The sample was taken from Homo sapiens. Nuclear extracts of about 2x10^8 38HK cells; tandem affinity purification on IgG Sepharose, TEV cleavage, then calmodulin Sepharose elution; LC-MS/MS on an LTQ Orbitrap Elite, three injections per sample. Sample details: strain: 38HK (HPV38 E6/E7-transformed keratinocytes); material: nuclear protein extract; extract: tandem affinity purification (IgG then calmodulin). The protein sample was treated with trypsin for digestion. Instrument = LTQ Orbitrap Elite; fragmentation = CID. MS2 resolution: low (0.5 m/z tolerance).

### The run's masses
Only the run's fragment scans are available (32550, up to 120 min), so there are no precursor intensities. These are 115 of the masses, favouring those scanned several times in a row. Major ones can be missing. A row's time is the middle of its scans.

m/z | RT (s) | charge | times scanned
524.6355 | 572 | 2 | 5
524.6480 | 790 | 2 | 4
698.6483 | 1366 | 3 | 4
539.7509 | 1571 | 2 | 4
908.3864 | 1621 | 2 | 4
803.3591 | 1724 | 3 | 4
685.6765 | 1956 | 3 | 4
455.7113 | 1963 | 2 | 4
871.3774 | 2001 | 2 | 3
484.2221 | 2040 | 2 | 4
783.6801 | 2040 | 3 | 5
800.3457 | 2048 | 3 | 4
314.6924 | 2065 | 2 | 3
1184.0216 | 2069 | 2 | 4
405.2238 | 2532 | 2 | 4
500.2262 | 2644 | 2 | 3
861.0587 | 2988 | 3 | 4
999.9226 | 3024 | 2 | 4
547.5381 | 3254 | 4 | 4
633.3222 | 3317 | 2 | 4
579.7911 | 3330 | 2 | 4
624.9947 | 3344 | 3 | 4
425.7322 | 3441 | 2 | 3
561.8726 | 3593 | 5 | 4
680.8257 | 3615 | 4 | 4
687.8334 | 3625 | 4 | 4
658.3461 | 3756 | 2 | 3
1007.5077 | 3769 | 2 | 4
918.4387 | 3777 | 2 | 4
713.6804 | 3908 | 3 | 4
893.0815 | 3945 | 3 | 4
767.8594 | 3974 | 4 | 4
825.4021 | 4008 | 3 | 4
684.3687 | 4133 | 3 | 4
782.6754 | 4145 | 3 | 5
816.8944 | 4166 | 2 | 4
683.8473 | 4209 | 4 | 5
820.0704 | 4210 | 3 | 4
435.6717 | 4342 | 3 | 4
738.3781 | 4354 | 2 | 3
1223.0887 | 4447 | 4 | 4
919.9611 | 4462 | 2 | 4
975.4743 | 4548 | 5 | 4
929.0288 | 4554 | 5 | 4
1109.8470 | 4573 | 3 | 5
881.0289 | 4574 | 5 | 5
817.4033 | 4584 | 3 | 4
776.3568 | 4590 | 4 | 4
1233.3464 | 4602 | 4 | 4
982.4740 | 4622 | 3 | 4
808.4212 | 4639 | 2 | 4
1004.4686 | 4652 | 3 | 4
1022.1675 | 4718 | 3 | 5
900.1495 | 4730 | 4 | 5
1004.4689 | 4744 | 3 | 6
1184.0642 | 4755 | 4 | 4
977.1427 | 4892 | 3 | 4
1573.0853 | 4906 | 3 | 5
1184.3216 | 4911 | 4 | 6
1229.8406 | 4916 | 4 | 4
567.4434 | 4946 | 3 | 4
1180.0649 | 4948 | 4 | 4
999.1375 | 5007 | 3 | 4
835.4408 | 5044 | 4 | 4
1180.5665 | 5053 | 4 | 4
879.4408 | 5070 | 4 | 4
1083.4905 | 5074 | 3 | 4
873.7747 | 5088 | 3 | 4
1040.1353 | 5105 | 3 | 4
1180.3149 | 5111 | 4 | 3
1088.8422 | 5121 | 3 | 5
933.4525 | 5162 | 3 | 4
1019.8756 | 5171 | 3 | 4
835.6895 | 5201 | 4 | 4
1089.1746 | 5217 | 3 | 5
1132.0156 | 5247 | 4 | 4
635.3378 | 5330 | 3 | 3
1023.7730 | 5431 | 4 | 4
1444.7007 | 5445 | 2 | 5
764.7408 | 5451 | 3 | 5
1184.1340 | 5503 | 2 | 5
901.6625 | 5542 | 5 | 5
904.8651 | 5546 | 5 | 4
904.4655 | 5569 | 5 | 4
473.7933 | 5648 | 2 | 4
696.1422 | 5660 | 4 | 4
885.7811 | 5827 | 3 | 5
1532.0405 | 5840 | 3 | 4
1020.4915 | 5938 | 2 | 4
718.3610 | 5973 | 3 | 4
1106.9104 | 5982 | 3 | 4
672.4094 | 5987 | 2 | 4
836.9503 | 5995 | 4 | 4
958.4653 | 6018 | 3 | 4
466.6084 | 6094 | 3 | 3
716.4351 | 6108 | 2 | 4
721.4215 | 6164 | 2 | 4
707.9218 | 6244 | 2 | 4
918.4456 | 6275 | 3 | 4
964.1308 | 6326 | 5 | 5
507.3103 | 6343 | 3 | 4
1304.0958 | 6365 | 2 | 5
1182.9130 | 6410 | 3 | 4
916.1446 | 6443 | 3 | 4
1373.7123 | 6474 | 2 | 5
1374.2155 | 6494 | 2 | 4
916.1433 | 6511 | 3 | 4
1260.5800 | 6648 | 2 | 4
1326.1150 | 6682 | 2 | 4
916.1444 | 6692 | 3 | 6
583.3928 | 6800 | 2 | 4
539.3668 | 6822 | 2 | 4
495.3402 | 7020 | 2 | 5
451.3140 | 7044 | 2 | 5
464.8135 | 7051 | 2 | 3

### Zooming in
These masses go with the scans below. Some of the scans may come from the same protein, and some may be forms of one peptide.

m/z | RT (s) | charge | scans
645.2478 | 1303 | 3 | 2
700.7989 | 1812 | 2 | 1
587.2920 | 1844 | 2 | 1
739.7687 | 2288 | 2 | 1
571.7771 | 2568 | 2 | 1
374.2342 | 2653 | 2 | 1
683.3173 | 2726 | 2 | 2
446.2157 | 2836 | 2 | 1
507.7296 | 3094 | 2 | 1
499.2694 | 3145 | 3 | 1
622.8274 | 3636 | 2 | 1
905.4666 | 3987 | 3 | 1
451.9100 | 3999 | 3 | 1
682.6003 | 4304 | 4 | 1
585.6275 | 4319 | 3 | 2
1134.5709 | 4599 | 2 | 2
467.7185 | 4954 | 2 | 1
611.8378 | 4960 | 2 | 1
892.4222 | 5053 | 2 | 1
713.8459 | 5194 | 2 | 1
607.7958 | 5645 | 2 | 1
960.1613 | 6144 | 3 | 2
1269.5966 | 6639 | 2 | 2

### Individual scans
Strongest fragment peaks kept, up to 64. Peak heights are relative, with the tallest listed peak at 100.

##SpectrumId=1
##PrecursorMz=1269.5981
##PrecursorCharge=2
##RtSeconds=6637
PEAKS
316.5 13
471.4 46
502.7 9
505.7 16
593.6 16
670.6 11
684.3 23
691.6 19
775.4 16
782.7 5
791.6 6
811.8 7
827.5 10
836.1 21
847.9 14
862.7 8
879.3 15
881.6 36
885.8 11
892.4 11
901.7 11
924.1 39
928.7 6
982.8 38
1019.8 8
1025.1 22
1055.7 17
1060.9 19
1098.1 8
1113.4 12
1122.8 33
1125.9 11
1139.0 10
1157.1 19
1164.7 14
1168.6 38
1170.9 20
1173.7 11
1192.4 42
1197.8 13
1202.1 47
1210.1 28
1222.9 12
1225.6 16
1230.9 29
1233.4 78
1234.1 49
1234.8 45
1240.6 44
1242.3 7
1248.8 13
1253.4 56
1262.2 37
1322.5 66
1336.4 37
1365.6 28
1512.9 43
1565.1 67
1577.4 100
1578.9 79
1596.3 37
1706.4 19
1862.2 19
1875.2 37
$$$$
Peptide candidates: no reliable match

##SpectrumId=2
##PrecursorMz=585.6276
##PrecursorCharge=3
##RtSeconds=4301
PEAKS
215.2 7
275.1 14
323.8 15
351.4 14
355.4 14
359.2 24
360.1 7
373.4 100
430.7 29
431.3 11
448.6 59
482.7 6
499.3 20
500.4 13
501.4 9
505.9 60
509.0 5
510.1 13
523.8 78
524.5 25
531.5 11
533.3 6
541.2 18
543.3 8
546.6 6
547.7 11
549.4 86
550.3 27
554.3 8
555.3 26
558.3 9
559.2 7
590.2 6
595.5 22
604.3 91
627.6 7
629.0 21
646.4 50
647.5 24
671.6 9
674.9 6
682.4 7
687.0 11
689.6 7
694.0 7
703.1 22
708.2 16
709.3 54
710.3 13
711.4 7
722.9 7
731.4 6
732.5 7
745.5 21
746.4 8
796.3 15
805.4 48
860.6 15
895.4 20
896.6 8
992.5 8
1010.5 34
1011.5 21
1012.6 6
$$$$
Peptide candidates:
1. RTIQFVDWC[+57.0215]PTGFK [0.99]
Peak labels: 323.8 = b5 2+ | 351.4 = y3 | 355.4 = y6 2+ | 373.4 = b6 2+ | 430.7 = b7 2+ | 448.6 = y7 2+ | 499.3 = b4 | 505.9 = y8 2+ | 523.8 = b8 2+ | 549.4 = y5 | 550.3 = y5 iso1 | 555.3 = y9 2+ | 604.3 = b9 2+ | 629.0 = y10 2+ | 646.4 = b5 | 647.5 = b5 iso1 | 694.0 = b11-H2O 2+ | 703.1 = b11 2+ | 709.3 = y6 | 710.3 = y6 iso1 | 731.4 = b12 2+ | 745.5 = b6 | 746.4 = b6 iso1 | 805.4 = b13 2+ | 860.6 = b7 | 895.4 = y7 | 896.6 = y7 iso1 | 992.5 = y8-H2O | 1010.5 = y8 | 1011.5 = y8 iso1

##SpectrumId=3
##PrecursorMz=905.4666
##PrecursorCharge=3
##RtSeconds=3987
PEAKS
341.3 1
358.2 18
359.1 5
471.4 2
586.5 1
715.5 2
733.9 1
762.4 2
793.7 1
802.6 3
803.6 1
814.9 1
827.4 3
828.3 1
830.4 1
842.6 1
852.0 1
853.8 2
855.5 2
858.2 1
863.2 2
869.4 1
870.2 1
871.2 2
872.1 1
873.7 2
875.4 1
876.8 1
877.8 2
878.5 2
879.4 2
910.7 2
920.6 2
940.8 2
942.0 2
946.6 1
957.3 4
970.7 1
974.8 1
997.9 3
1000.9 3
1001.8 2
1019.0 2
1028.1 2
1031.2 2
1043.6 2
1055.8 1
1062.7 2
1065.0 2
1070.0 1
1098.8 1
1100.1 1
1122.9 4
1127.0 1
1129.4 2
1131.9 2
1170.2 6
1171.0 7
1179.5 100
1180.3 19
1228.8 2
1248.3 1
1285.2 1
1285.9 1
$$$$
Peptide candidates:
1. EVSSRPSTPGLSVVSGISATSEDIPNK [0.90]
Peak labels: 358.2 = y3 | 359.1 = y3 iso1 | 871.2 = b18 2+ | 1000.9 = b21 2+ | 1065.0 = b22 2+ | 1122.9 = b23 2+ | 1170.2 = b24-H2O 2+ | 1179.5 = b24 2+

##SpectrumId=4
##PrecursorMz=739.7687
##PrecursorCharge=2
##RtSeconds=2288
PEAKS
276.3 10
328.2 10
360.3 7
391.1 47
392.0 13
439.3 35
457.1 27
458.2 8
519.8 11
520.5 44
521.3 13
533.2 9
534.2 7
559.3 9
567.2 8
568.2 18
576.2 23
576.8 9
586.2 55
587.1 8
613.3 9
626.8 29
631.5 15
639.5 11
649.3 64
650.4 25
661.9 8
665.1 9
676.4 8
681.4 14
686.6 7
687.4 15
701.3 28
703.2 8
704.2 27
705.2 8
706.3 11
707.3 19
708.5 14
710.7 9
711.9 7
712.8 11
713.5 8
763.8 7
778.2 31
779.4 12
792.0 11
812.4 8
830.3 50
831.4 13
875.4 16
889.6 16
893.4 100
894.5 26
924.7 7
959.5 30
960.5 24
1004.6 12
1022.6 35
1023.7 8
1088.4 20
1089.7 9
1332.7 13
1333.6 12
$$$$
Peptide candidates:
1. [-17.0265]-QDTEEDEEEDEK [0.99]
Peak labels: 276.3 = y2 | 328.2 = b3 | 391.1 = y3 | 392.0 = y3 iso1 | 439.3 = b4-H2O | 457.1 = b4 | 458.2 = b4 iso1 | 520.5 = y4 | 521.3 = y4 iso1 | 567.2 = y9-H2O 2+ | 568.2 = b5-H2O | 576.2 = y9 2+ | 586.2 = b5 | 587.1 = b5 iso1 | 626.8 = y10 2+ | 649.3 = y5 | 650.4 = y5 iso1 | 701.3 = b6 | 778.2 = y6 | 779.4 = y6 iso1 | 812.4 = b7-H2O | 830.3 = b7 | 831.4 = b7 iso1 | 875.4 = y7-H2O | 893.4 = y7 | 894.5 = y7 iso1 | 959.5 = b8 | 1022.6 = y8 | 1023.7 = y8 iso1 | 1088.4 = b9

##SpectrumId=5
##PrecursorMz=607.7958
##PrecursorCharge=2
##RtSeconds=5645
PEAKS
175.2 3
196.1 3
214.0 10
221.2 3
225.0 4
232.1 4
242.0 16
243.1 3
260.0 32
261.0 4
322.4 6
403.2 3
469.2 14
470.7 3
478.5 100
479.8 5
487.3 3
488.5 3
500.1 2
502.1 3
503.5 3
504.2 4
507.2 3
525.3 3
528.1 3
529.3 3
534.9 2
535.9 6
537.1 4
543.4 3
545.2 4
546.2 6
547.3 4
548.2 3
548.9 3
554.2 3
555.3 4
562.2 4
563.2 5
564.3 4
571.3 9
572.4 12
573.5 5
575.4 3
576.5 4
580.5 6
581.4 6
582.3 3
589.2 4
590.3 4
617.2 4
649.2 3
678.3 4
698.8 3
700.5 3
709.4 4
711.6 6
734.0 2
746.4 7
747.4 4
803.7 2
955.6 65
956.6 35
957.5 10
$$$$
Peptide candidates:
1. [+57.0215]-SDPFLEFFR [0.60]
2. SD[+57.0215]PFLEFFR [0.10]
Positional isomers that this scan does not fully resolve.
Peak labels, assuming the first: 175.2 = y1 | 232.1 = a2 | 242.0 = b2-H2O | 260.0 = b2 | 322.4 = y2 | 469.2 = y3 | 478.5 = y7 2+ | 504.2 = b4 | 580.5 = y4-H2O | 581.4 = y4-NH3 | 582.3 = y4-NH3 iso1 | 617.2 = b5 | 746.4 = b6 | 747.4 = b6 iso1 | 955.6 = y7 | 956.6 = y7 iso1

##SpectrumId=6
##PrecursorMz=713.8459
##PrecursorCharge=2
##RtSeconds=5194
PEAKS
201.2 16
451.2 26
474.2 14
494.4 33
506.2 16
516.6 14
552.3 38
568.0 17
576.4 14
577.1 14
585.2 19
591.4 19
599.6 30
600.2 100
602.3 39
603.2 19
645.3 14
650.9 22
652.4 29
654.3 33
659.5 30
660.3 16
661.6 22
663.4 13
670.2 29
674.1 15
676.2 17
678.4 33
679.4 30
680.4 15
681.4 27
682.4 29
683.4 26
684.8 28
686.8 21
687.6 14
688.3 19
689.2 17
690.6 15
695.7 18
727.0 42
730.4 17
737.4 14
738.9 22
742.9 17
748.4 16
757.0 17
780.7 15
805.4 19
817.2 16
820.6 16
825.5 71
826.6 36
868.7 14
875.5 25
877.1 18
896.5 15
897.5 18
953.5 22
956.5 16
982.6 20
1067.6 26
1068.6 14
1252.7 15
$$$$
Peptide candidates:
1. DLMNQLC[+57.0215]TYIR [0.99]
Peak labels: 201.2 = a2 | 451.2 = y3 | 474.2 = b4 | 552.3 = y4 | 585.2 = b5-NH3 | 600.2 = y9 2+ | 602.3 = b5 | 603.2 = b5 iso1 | 825.5 = y6 | 826.6 = y6 iso1 | 875.5 = b7 | 953.5 = y7 | 1067.6 = y8 | 1068.6 = y8 iso1 | 1252.7 = b10

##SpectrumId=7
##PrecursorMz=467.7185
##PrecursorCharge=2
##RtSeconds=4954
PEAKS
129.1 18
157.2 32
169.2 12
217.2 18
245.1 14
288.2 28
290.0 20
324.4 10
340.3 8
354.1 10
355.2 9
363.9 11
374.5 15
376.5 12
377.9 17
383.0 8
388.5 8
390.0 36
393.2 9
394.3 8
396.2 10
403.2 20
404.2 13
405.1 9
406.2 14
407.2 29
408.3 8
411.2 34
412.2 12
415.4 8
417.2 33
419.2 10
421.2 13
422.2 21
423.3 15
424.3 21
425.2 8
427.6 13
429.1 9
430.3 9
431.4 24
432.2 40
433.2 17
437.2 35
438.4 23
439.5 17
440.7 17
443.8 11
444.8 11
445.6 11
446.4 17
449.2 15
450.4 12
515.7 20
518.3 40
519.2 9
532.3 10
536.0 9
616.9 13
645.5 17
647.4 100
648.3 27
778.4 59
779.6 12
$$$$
Peptide candidates:
1. [+43.0058]-LMEDLDR [0.85]
Peak labels: 129.1 = a1 | 157.2 = b1 | 288.2 = b2 | 324.4 = y5 2+ | 390.0 = y6 2+ | 403.2 = y3 | 417.2 = b3 | 518.3 = y4 | 519.2 = y4 iso1 | 532.3 = b4 | 647.4 = y5 | 648.3 = y5 iso1 | 778.4 = y6

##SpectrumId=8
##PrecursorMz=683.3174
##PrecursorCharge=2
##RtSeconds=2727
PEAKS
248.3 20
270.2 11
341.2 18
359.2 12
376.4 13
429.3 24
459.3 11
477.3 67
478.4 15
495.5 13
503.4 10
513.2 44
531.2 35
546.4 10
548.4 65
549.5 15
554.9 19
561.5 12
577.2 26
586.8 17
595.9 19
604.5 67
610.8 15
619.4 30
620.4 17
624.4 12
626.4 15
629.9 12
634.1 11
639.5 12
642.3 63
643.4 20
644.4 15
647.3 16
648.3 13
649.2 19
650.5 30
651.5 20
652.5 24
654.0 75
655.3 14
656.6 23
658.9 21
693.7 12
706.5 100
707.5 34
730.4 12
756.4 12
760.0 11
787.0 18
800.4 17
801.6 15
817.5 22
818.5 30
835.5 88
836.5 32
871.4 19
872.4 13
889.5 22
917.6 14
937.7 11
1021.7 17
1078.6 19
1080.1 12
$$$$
Peptide candidates:
1. GTEGWESAATQTK [0.99]
Peak labels: 248.3 = y2 | 270.2 = b3-H2O | 376.4 = y3 | 459.3 = y4-H2O | 477.3 = y4 | 478.4 = y4 iso1 | 513.2 = b5-H2O | 531.2 = b5 | 548.4 = y5 | 549.5 = y5 iso1 | 604.5 = y11 2+ | 619.4 = y6 | 642.3 = b6-H2O | 643.4 = b6-H2O iso1 | 706.5 = y7 | 707.5 = y7 iso1 | 800.4 = b8-H2O | 818.5 = b8 or y8-NH3 | 835.5 = y8 | 836.5 = y8 iso1 | 871.4 = b9-H2O | 872.4 = b9-H2O iso1 | 889.5 = b9 | 1021.7 = y9 | 1078.6 = y10

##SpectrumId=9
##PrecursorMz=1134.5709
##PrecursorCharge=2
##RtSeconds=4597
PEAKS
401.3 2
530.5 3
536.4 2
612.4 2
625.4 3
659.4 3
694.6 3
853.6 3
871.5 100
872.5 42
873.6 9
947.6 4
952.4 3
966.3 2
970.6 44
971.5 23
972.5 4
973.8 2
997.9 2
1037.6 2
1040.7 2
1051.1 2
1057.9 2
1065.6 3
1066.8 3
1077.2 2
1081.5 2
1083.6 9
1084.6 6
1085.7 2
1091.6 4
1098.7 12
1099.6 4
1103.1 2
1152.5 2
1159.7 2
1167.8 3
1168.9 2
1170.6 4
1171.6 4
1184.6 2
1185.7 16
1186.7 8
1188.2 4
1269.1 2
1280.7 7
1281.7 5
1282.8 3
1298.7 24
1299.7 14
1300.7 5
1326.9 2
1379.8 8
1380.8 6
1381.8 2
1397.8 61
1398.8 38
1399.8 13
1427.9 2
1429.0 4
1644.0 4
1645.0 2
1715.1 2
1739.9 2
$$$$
Peptide candidates:
1. PAATAAAASEELSQVPDEELLR [0.99]
Peak labels: 401.3 = y3 | 530.5 = y4 | 536.4 = b7-H2O | 625.4 = b8 | 659.4 = y5 | 853.6 = y7-H2O | 871.5 = y7 | 872.5 = y7 iso1 | 970.6 = y8 | 971.5 = y8 iso1 | 1065.6 = b12-H2O | 1083.6 = b12 | 1084.6 = b12 iso1 | 1098.7 = y9 | 1099.6 = y9 iso1 | 1152.5 = b13-H2O | 1167.8 = y10-H2O | 1168.9 = y10-H2O iso1 | 1170.6 = b13 | 1171.6 = b13 iso1 | 1185.7 = y10 | 1186.7 = y10 iso1 | 1298.7 = y11 or b14 | 1379.8 = b15-H2O | 1397.8 = b15 | 1398.8 = b15 iso1 | 1644.0 = y14 | 1645.0 = y14 iso1

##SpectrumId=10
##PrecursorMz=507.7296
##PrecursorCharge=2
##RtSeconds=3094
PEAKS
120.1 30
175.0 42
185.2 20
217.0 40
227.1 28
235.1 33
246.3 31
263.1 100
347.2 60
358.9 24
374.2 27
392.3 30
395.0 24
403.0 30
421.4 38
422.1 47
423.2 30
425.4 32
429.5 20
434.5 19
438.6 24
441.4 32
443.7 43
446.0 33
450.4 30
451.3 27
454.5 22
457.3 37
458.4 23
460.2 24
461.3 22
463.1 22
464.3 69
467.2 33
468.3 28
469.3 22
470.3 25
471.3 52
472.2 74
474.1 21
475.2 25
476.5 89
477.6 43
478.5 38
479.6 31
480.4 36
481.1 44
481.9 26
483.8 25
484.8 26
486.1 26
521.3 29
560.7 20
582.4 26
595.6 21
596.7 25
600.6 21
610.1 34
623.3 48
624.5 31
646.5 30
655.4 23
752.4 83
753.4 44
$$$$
Peptide candidates:
1. FDEEFTAR [0.99]
Peak labels: 175.0 = y1 | 235.1 = a2 | 246.3 = y2 | 263.1 = b2 | 347.2 = y3 | 374.2 = b3-H2O | 434.5 = y7 2+ | 623.3 = y5 | 752.4 = y6 | 753.4 = y6 iso1

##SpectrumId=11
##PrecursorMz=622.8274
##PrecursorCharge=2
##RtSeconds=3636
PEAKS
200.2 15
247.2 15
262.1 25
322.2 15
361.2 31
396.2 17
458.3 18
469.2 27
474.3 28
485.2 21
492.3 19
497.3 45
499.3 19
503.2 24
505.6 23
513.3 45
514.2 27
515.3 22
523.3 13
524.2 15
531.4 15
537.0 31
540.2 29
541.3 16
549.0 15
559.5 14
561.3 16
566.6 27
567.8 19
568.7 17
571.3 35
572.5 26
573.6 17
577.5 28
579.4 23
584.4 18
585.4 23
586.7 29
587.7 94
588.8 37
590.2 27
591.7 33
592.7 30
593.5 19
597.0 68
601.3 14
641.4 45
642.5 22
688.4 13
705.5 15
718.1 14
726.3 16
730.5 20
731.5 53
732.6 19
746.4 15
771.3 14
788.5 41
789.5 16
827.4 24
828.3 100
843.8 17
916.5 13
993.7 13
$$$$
Peptide candidates:
1. [+57.0215]-DTQLQQIVDK [0.20]
2. D[+57.0215]TQLQQIVDK [0.15]
Positional isomers that this scan does not fully resolve.
Peak labels, assuming the first: 262.1 = y2 | 361.2 = y3 | 474.3 = y4 | 497.3 = b4-H2O | 537.0 = y9 2+ | 584.4 = y5-H2O | 730.5 = y6 | 771.3 = b6

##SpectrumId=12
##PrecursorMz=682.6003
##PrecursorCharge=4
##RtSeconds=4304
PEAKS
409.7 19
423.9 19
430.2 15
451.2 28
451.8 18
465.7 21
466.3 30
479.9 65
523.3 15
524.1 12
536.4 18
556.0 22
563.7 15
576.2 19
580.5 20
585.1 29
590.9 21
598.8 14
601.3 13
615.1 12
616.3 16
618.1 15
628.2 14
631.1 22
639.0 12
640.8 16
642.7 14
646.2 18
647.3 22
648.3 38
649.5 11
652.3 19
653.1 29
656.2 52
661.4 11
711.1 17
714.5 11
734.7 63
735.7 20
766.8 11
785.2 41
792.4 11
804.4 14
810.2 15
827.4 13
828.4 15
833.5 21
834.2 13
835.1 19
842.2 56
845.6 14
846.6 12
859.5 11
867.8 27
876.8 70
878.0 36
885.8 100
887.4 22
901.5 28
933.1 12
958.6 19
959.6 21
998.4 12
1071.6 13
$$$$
Peptide candidates:
1. VQRAVC[+57.0215]MLSNTTAVAEAWARLDHK [0.99]
Peak labels: 479.9 = b8 2+ | 523.3 = b9 2+ | 580.5 = b10 2+ | 631.1 = b11 2+ | 648.3 = y11 2+ | 734.7 = y13 2+ | 785.2 = y14 2+ | 827.4 = b7-H2O | 842.2 = y15 2+ | 876.8 = y23 3+ or y16-H2O 2+ | 885.8 = y16 2+ | 958.6 = b8

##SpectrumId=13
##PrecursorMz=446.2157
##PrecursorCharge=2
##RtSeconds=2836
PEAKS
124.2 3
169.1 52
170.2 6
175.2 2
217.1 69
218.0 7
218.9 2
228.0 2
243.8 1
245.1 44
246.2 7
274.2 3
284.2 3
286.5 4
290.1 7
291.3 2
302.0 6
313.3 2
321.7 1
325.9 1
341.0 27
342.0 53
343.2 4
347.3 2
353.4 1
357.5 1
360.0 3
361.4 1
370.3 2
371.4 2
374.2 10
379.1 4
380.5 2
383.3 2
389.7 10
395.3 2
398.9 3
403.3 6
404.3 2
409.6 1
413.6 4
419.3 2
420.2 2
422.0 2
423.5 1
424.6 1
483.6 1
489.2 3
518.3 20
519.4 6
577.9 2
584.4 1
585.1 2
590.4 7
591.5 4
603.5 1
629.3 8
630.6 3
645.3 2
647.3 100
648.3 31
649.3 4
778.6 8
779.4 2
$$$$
Against scan 7, this peptide measures about 43.01 Da lighter. Recurring here: that scan's y3, y4, y5 and y6 2+. Moved by the same mass: that scan's b2 to 245.1, b3 to 374.2, b4 to 489.2.
Peptide candidates:
1. LMEDLDR [0.99]
Peak labels: 175.2 = y1 | 217.1 = a2 | 245.1 = b2 | 290.1 = y2 | 374.2 = b3 | 389.7 = y6 2+ | 403.3 = y3 | 404.3 = y3 iso1 | 489.2 = b4 | 518.3 = y4 | 519.4 = y4 iso1 | 629.3 = y5-H2O | 647.3 = y5 | 648.3 = y5 iso1

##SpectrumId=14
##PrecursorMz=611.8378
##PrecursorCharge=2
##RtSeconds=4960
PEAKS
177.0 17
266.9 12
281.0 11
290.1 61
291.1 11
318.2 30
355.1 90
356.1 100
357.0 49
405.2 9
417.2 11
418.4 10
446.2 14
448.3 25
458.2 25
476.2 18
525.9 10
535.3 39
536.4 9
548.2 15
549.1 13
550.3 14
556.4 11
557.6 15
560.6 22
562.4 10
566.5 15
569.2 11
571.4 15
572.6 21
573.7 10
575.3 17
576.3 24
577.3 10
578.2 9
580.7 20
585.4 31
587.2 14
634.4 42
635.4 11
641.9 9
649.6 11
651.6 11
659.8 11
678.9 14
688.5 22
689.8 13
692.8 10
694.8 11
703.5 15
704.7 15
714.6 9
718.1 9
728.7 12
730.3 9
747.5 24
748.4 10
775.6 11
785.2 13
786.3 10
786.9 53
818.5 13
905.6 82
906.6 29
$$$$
Peptide candidates:
1. [+57.0215]-FLSAIVSSVDK [0.65]
Peak labels: 290.1 = a2 | 318.2 = b2 | 405.2 = b3 | 448.3 = y4 | 458.2 = b4-H2O | 476.2 = b4 | 535.3 = y5 | 536.4 = y5 iso1 | 571.4 = b5-H2O | 634.4 = y6 | 635.4 = y6 iso1 | 688.5 = b6 | 747.5 = y7 | 748.4 = y7 iso1 | 775.6 = b7 | 818.5 = y8 | 905.6 = y9 | 906.6 = y9 iso1

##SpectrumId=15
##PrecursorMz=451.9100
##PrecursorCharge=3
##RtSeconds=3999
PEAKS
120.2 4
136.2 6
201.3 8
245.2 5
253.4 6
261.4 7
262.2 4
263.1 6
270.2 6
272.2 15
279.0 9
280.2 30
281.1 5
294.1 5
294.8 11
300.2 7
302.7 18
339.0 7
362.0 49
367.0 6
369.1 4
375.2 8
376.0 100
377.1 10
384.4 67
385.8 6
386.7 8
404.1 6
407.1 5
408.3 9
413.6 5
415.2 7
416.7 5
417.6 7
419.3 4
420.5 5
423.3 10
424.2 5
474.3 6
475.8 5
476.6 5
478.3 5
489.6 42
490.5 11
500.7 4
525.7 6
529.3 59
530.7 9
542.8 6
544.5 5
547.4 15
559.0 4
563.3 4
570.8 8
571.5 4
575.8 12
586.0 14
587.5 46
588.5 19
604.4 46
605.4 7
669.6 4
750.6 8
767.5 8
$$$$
Peptide candidates:
1. LRFGIYDIDNK [0.99]
Peak labels: 120.2 = immonium F | 136.2 = immonium Y | 261.4 = y2 | 302.7 = y5 2+ | 376.0 = b6 2+ | 384.4 = y6 2+ | 474.3 = b4 | 489.6 = b8 2+ or y4 | 547.4 = b9 2+ | 587.5 = b5 | 588.5 = b5 iso1 | 604.4 = y5 | 605.4 = y5 iso1 | 750.6 = b6 | 767.5 = y6

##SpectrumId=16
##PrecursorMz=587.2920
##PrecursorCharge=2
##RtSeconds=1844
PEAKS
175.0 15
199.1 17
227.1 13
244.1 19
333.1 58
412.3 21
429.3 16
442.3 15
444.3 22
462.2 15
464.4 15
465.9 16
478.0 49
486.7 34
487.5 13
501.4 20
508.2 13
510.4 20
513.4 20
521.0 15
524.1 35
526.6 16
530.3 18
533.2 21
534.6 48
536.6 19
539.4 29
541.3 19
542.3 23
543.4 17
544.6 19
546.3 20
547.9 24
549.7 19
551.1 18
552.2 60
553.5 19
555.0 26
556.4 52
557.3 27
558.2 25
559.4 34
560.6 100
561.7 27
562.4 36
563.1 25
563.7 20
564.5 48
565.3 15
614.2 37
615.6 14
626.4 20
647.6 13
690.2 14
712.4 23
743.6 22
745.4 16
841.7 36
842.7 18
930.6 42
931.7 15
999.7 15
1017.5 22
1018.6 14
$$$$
Peptide candidates:
1. RSPAWNETGR [0.98]
Peak labels: 175.0 = y1 | 227.1 = b2-NH3 | 244.1 = b2 | 333.1 = y3 | 412.3 = b4 | 444.3 = y4-H2O | 462.2 = y4 | 465.9 = y8 2+ | 712.4 = b6 | 745.4 = y6-NH3 | 930.6 = y8 | 931.7 = y8 iso1 | 1017.5 = y9 | 1018.6 = y9 iso1

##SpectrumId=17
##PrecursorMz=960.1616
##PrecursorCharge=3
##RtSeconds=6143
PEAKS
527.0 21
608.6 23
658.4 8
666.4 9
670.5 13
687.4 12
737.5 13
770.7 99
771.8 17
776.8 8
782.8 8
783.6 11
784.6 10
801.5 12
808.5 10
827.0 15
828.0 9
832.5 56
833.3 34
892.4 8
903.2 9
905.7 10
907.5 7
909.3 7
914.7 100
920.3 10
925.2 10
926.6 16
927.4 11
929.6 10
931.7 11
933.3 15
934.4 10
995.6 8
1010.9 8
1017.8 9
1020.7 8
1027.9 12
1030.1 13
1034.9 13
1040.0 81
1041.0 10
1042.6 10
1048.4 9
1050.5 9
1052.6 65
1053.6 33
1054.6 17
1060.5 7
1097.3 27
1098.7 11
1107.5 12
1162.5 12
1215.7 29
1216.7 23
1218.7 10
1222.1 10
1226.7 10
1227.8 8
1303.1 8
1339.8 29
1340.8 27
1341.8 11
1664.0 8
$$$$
Peptide candidates:
1. TVLELMNPEAQLPQVYPFAADLYQK [0.99]
Peak labels: 527.0 = y9 2+ | 608.6 = y10 2+ | 666.4 = y5 | 670.5 = b12 2+ | 687.4 = b6 | 737.5 = y6 | 770.7 = y13 2+ | 801.5 = b7 | 808.5 = y7 | 827.0 = y14 2+ | 832.5 = b15 2+ | 926.6 = y16 2+ | 1040.0 = y18 2+ | 1052.6 = y9 | 1053.6 = y9 iso1 | 1098.7 = b10 | 1107.5 = b20 2+ | 1162.5 = y20 2+ | 1215.7 = y10 | 1216.7 = y10 iso1 | 1218.7 = y21 2+ | 1226.7 = b11 | 1227.8 = b11 iso1 | 1303.1 = b23 2+ | 1339.8 = b12 or y23 2+ | 1664.0 = b15

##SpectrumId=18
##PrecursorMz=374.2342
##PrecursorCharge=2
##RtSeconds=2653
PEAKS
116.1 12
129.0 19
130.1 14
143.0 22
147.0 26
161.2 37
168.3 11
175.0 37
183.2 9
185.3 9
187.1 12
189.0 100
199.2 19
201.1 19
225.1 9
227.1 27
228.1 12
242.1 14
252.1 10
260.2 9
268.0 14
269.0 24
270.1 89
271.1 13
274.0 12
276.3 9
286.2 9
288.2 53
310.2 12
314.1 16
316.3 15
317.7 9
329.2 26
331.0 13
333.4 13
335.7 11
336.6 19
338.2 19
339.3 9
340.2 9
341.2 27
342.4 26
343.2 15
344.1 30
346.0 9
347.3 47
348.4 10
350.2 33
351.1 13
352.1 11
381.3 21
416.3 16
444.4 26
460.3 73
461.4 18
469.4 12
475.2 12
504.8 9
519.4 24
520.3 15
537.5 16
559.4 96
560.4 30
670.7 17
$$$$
Peptide candidates:
1. STVISLK [0.99]
Peak labels: 161.2 = a2 | 189.0 = b2 | 260.2 = y2 or a3 | 270.1 = b3-H2O | 288.2 = b3 | 329.2 = y3-H2O | 347.3 = y3 | 460.3 = y4 | 461.4 = y4 iso1 | 559.4 = y5 | 560.4 = y5 iso1

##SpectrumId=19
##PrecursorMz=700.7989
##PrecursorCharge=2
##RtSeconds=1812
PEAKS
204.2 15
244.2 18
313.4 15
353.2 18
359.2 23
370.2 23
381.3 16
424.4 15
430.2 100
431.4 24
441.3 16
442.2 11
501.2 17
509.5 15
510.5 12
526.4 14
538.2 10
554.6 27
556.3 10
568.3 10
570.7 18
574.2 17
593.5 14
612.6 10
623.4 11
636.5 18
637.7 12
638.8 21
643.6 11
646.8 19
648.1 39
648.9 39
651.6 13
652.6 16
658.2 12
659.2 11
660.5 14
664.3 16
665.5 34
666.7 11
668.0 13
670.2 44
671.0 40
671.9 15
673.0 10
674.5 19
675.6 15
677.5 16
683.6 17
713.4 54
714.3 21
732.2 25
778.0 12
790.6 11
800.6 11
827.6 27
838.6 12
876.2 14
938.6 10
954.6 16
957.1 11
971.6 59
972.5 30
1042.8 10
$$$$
Peptide candidates:
1. [+57.0215]-DADSQNPDAPEGK [0.65]
Peak labels: 204.2 = y2 | 244.2 = b2 | 359.2 = b3 | 430.2 = y4 | 431.4 = y4 iso1 | 501.2 = y5 | 556.3 = b5-H2O | 574.2 = b5 | 670.2 = b6-H2O | 713.4 = y7 | 714.3 = y7 iso1 | 827.6 = y8 | 971.6 = b9 | 972.5 = b9 iso1

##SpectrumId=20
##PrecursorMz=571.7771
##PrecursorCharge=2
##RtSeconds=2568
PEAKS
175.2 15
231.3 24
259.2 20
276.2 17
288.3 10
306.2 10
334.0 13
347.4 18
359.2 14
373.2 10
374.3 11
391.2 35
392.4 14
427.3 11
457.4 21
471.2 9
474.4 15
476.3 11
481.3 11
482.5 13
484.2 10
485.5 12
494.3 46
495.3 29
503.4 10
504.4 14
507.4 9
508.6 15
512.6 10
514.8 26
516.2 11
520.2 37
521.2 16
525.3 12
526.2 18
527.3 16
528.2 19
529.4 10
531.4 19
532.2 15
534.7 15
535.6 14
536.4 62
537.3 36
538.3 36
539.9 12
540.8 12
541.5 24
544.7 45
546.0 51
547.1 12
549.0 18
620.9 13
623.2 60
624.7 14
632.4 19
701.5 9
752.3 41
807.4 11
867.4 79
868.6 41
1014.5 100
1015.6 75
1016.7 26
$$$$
Compared with scan 10, this peptide measures about 128.10 Da heavier. Shared peaks include scan 10's y1, y3, y5 and y6. Shifted by that mass: scan 10's b2 to 391.2 (b3 here).
Peptide candidates:
1. KFDEEFTAR [0.99]
Peak labels: 175.2 = y1 | 259.2 = b2-NH3 | 276.2 = b2 | 347.4 = y3 | 373.2 = b3-H2O | 391.2 = b3 | 494.3 = y4 | 520.2 = b4 | 521.2 = b4 iso1 | 623.2 = y5 | 752.3 = y6 | 867.4 = y7 | 868.6 = y7 iso1 | 1014.5 = y8 | 1015.6 = y8 iso1

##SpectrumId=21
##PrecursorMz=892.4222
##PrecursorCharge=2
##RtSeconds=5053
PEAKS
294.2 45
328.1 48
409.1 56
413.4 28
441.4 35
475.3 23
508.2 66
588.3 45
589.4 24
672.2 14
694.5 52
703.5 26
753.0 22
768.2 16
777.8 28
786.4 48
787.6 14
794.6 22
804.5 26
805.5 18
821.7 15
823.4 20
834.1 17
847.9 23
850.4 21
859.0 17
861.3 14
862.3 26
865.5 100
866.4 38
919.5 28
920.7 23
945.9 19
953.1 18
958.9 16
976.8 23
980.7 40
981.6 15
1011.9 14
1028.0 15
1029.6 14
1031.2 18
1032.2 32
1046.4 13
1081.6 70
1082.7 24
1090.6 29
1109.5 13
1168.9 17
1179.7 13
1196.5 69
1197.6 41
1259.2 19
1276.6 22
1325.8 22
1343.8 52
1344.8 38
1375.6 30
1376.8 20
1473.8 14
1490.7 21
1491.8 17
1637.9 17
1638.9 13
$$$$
Peptide candidates:
1. VIDIFDTDGNGEVDFK [0.99]
Peak labels: 294.2 = y2 | 328.1 = b3 | 409.1 = y3 | 413.4 = a4 | 441.4 = b4 | 508.2 = y4 | 588.3 = b5 | 694.5 = y6 | 703.5 = b6 | 786.4 = y14 2+ or b7-H2O | 804.5 = b7 | 834.1 = y15-H2O 2+ | 865.5 = y8 | 866.4 = y8 iso1 | 919.5 = b8 | 976.8 = b9 | 980.7 = y9 | 981.6 = y9 iso1 | 1081.6 = y10 | 1082.7 = y10 iso1 | 1090.6 = b10 | 1196.5 = y11 | 1197.6 = y11 iso1 | 1276.6 = b12 | 1343.8 = y12 | 1344.8 = y12 iso1 | 1375.6 = b13 | 1376.8 = b13 iso1 | 1473.8 = b14-NH3 | 1490.7 = b14 | 1491.8 = b14 iso1 | 1637.9 = b15 | 1638.9 = b15 iso1

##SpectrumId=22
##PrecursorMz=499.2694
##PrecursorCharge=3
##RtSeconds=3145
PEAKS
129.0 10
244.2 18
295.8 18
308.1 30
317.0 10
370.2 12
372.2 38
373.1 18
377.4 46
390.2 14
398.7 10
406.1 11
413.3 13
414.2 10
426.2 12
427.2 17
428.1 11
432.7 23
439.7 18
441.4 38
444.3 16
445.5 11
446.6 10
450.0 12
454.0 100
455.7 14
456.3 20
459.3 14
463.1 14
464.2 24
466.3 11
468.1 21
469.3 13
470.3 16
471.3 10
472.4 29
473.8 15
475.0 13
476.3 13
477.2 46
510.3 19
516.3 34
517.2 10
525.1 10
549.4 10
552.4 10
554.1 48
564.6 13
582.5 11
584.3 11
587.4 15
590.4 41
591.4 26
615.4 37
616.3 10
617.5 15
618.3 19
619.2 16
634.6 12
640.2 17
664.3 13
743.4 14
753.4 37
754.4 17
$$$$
Peptide candidates:
1. REMVVQYISATAK [0.99]
Peak labels: 295.8 = y6 2+ | 308.1 = b5 2+ | 372.2 = b6 2+ | 377.4 = y7 2+ | 390.2 = y4 | 441.4 = y8 2+ | 454.0 = b7 2+ | 477.2 = y5 | 510.3 = b8 2+ | 516.3 = b4 | 517.2 = b4 iso1 | 554.1 = b9 2+ | 590.4 = y6 | 615.4 = b5 | 616.3 = b5 iso1 | 743.4 = b6 | 753.4 = y7 | 754.4 = y7 iso1

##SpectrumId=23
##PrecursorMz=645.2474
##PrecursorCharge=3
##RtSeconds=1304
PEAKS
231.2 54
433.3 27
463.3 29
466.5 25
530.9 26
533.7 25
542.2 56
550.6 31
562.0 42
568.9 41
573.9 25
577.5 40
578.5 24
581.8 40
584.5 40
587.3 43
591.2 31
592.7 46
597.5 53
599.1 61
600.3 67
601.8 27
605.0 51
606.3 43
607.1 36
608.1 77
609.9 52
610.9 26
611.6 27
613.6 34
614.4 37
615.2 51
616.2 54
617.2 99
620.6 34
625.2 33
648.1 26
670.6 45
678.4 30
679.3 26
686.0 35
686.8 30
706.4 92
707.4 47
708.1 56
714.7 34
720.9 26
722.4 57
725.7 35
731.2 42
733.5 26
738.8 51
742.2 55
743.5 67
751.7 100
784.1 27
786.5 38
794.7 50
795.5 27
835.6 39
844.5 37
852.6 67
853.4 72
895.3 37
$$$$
Peptide candidates:
1. DDDSGDHDQNEENSTQK [0.99]
Peak labels: 231.2 = b2 | 433.3 = b4 | 463.3 = y4 | 466.5 = y8-H2O 2+ | 550.6 = b10 2+ | 577.5 = y5 | 706.4 = y6 | 707.4 = y6 iso1 | 742.2 = b7 | 751.7 = y13 2+ | 794.7 = y14 2+ | 835.6 = y7 | 852.6 = y15 2+

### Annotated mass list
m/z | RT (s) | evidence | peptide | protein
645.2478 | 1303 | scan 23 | DDDSGDHDQNEENSTQK | EIF4E2
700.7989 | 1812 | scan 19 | [+57.0215]-DADSQNPDAPEGK (uncertain) | COPA, if the peptide is right
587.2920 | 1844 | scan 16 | RSPAWNETGR | TNRC6B
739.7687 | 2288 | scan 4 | [-17.0265]-QDTEEDEEEDEK | NUDC
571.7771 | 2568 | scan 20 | KFDEEFTAR | DIAPH2
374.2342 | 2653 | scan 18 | STVISLK | AKAP13 (or a close relative)
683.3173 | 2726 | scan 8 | GTEGWESAATQTK | TNRC6B
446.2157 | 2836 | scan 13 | LMEDLDR | S100A6
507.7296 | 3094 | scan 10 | FDEEFTAR | DIAPH2
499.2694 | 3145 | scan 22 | REMVVQYISATAK | DIAPH2
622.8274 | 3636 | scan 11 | [+57.0215]-DTQLQQIVDK (only a guess) | PPP3R1, if the peptide is right
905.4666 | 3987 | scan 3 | EVSSRPSTPGLSVVSGISATSEDIPNK | GAPVD1
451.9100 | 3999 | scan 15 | LRFGIYDIDNK | CPNE1
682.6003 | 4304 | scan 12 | VQRAVC[+57.0215]MLSNTTAVAEAWARLDHK | TUBA1C
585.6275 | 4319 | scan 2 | RTIQFVDWC[+57.0215]PTGFK | TUBA1C (or a close relative)
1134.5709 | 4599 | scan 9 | PAATAAAASEELSQVPDEELLR | CCDC85C
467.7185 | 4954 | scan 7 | [+43.0058]-LMEDLDR | S100A6
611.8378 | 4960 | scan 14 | [+57.0215]-FLSAIVSSVDK (uncertain) | IQGAP1, if the peptide is right
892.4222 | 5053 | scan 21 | VIDIFDTDGNGEVDFK | PPP3R1
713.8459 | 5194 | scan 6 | DLMNQLC[+57.0215]TYIR | METTL16
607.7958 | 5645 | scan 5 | [+57.0215]-SDPFLEFFR (uncertain) | CPNE1, if the peptide is right
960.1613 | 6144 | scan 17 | TVLELMNPEAQLPQVYPFAADLYQK | IQGAP1
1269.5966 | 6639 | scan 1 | unassigned | -

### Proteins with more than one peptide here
- Scans 2 and 12: 2 peptides of Tubulin alpha-1C chain (TUBA1C, Q9BQE3). These scans cover residues 339-352 and 371-394 of its 449 residues. 1 of the peptides could also come from a close relative.
- Scans 8 and 16: 2 peptides of Trinucleotide repeat-containing gene 6B protein (TNRC6B, Q9UPQ9). These scans cover residues 649-661 and 802-811 of its 1833 residues.
- Scans 10, 20 and 22: 3 peptides of Protein diaphanous homolog 2 (DIAPH2, O60879). These scans cover residues 136-148 and 503-511 of its 1101 residues.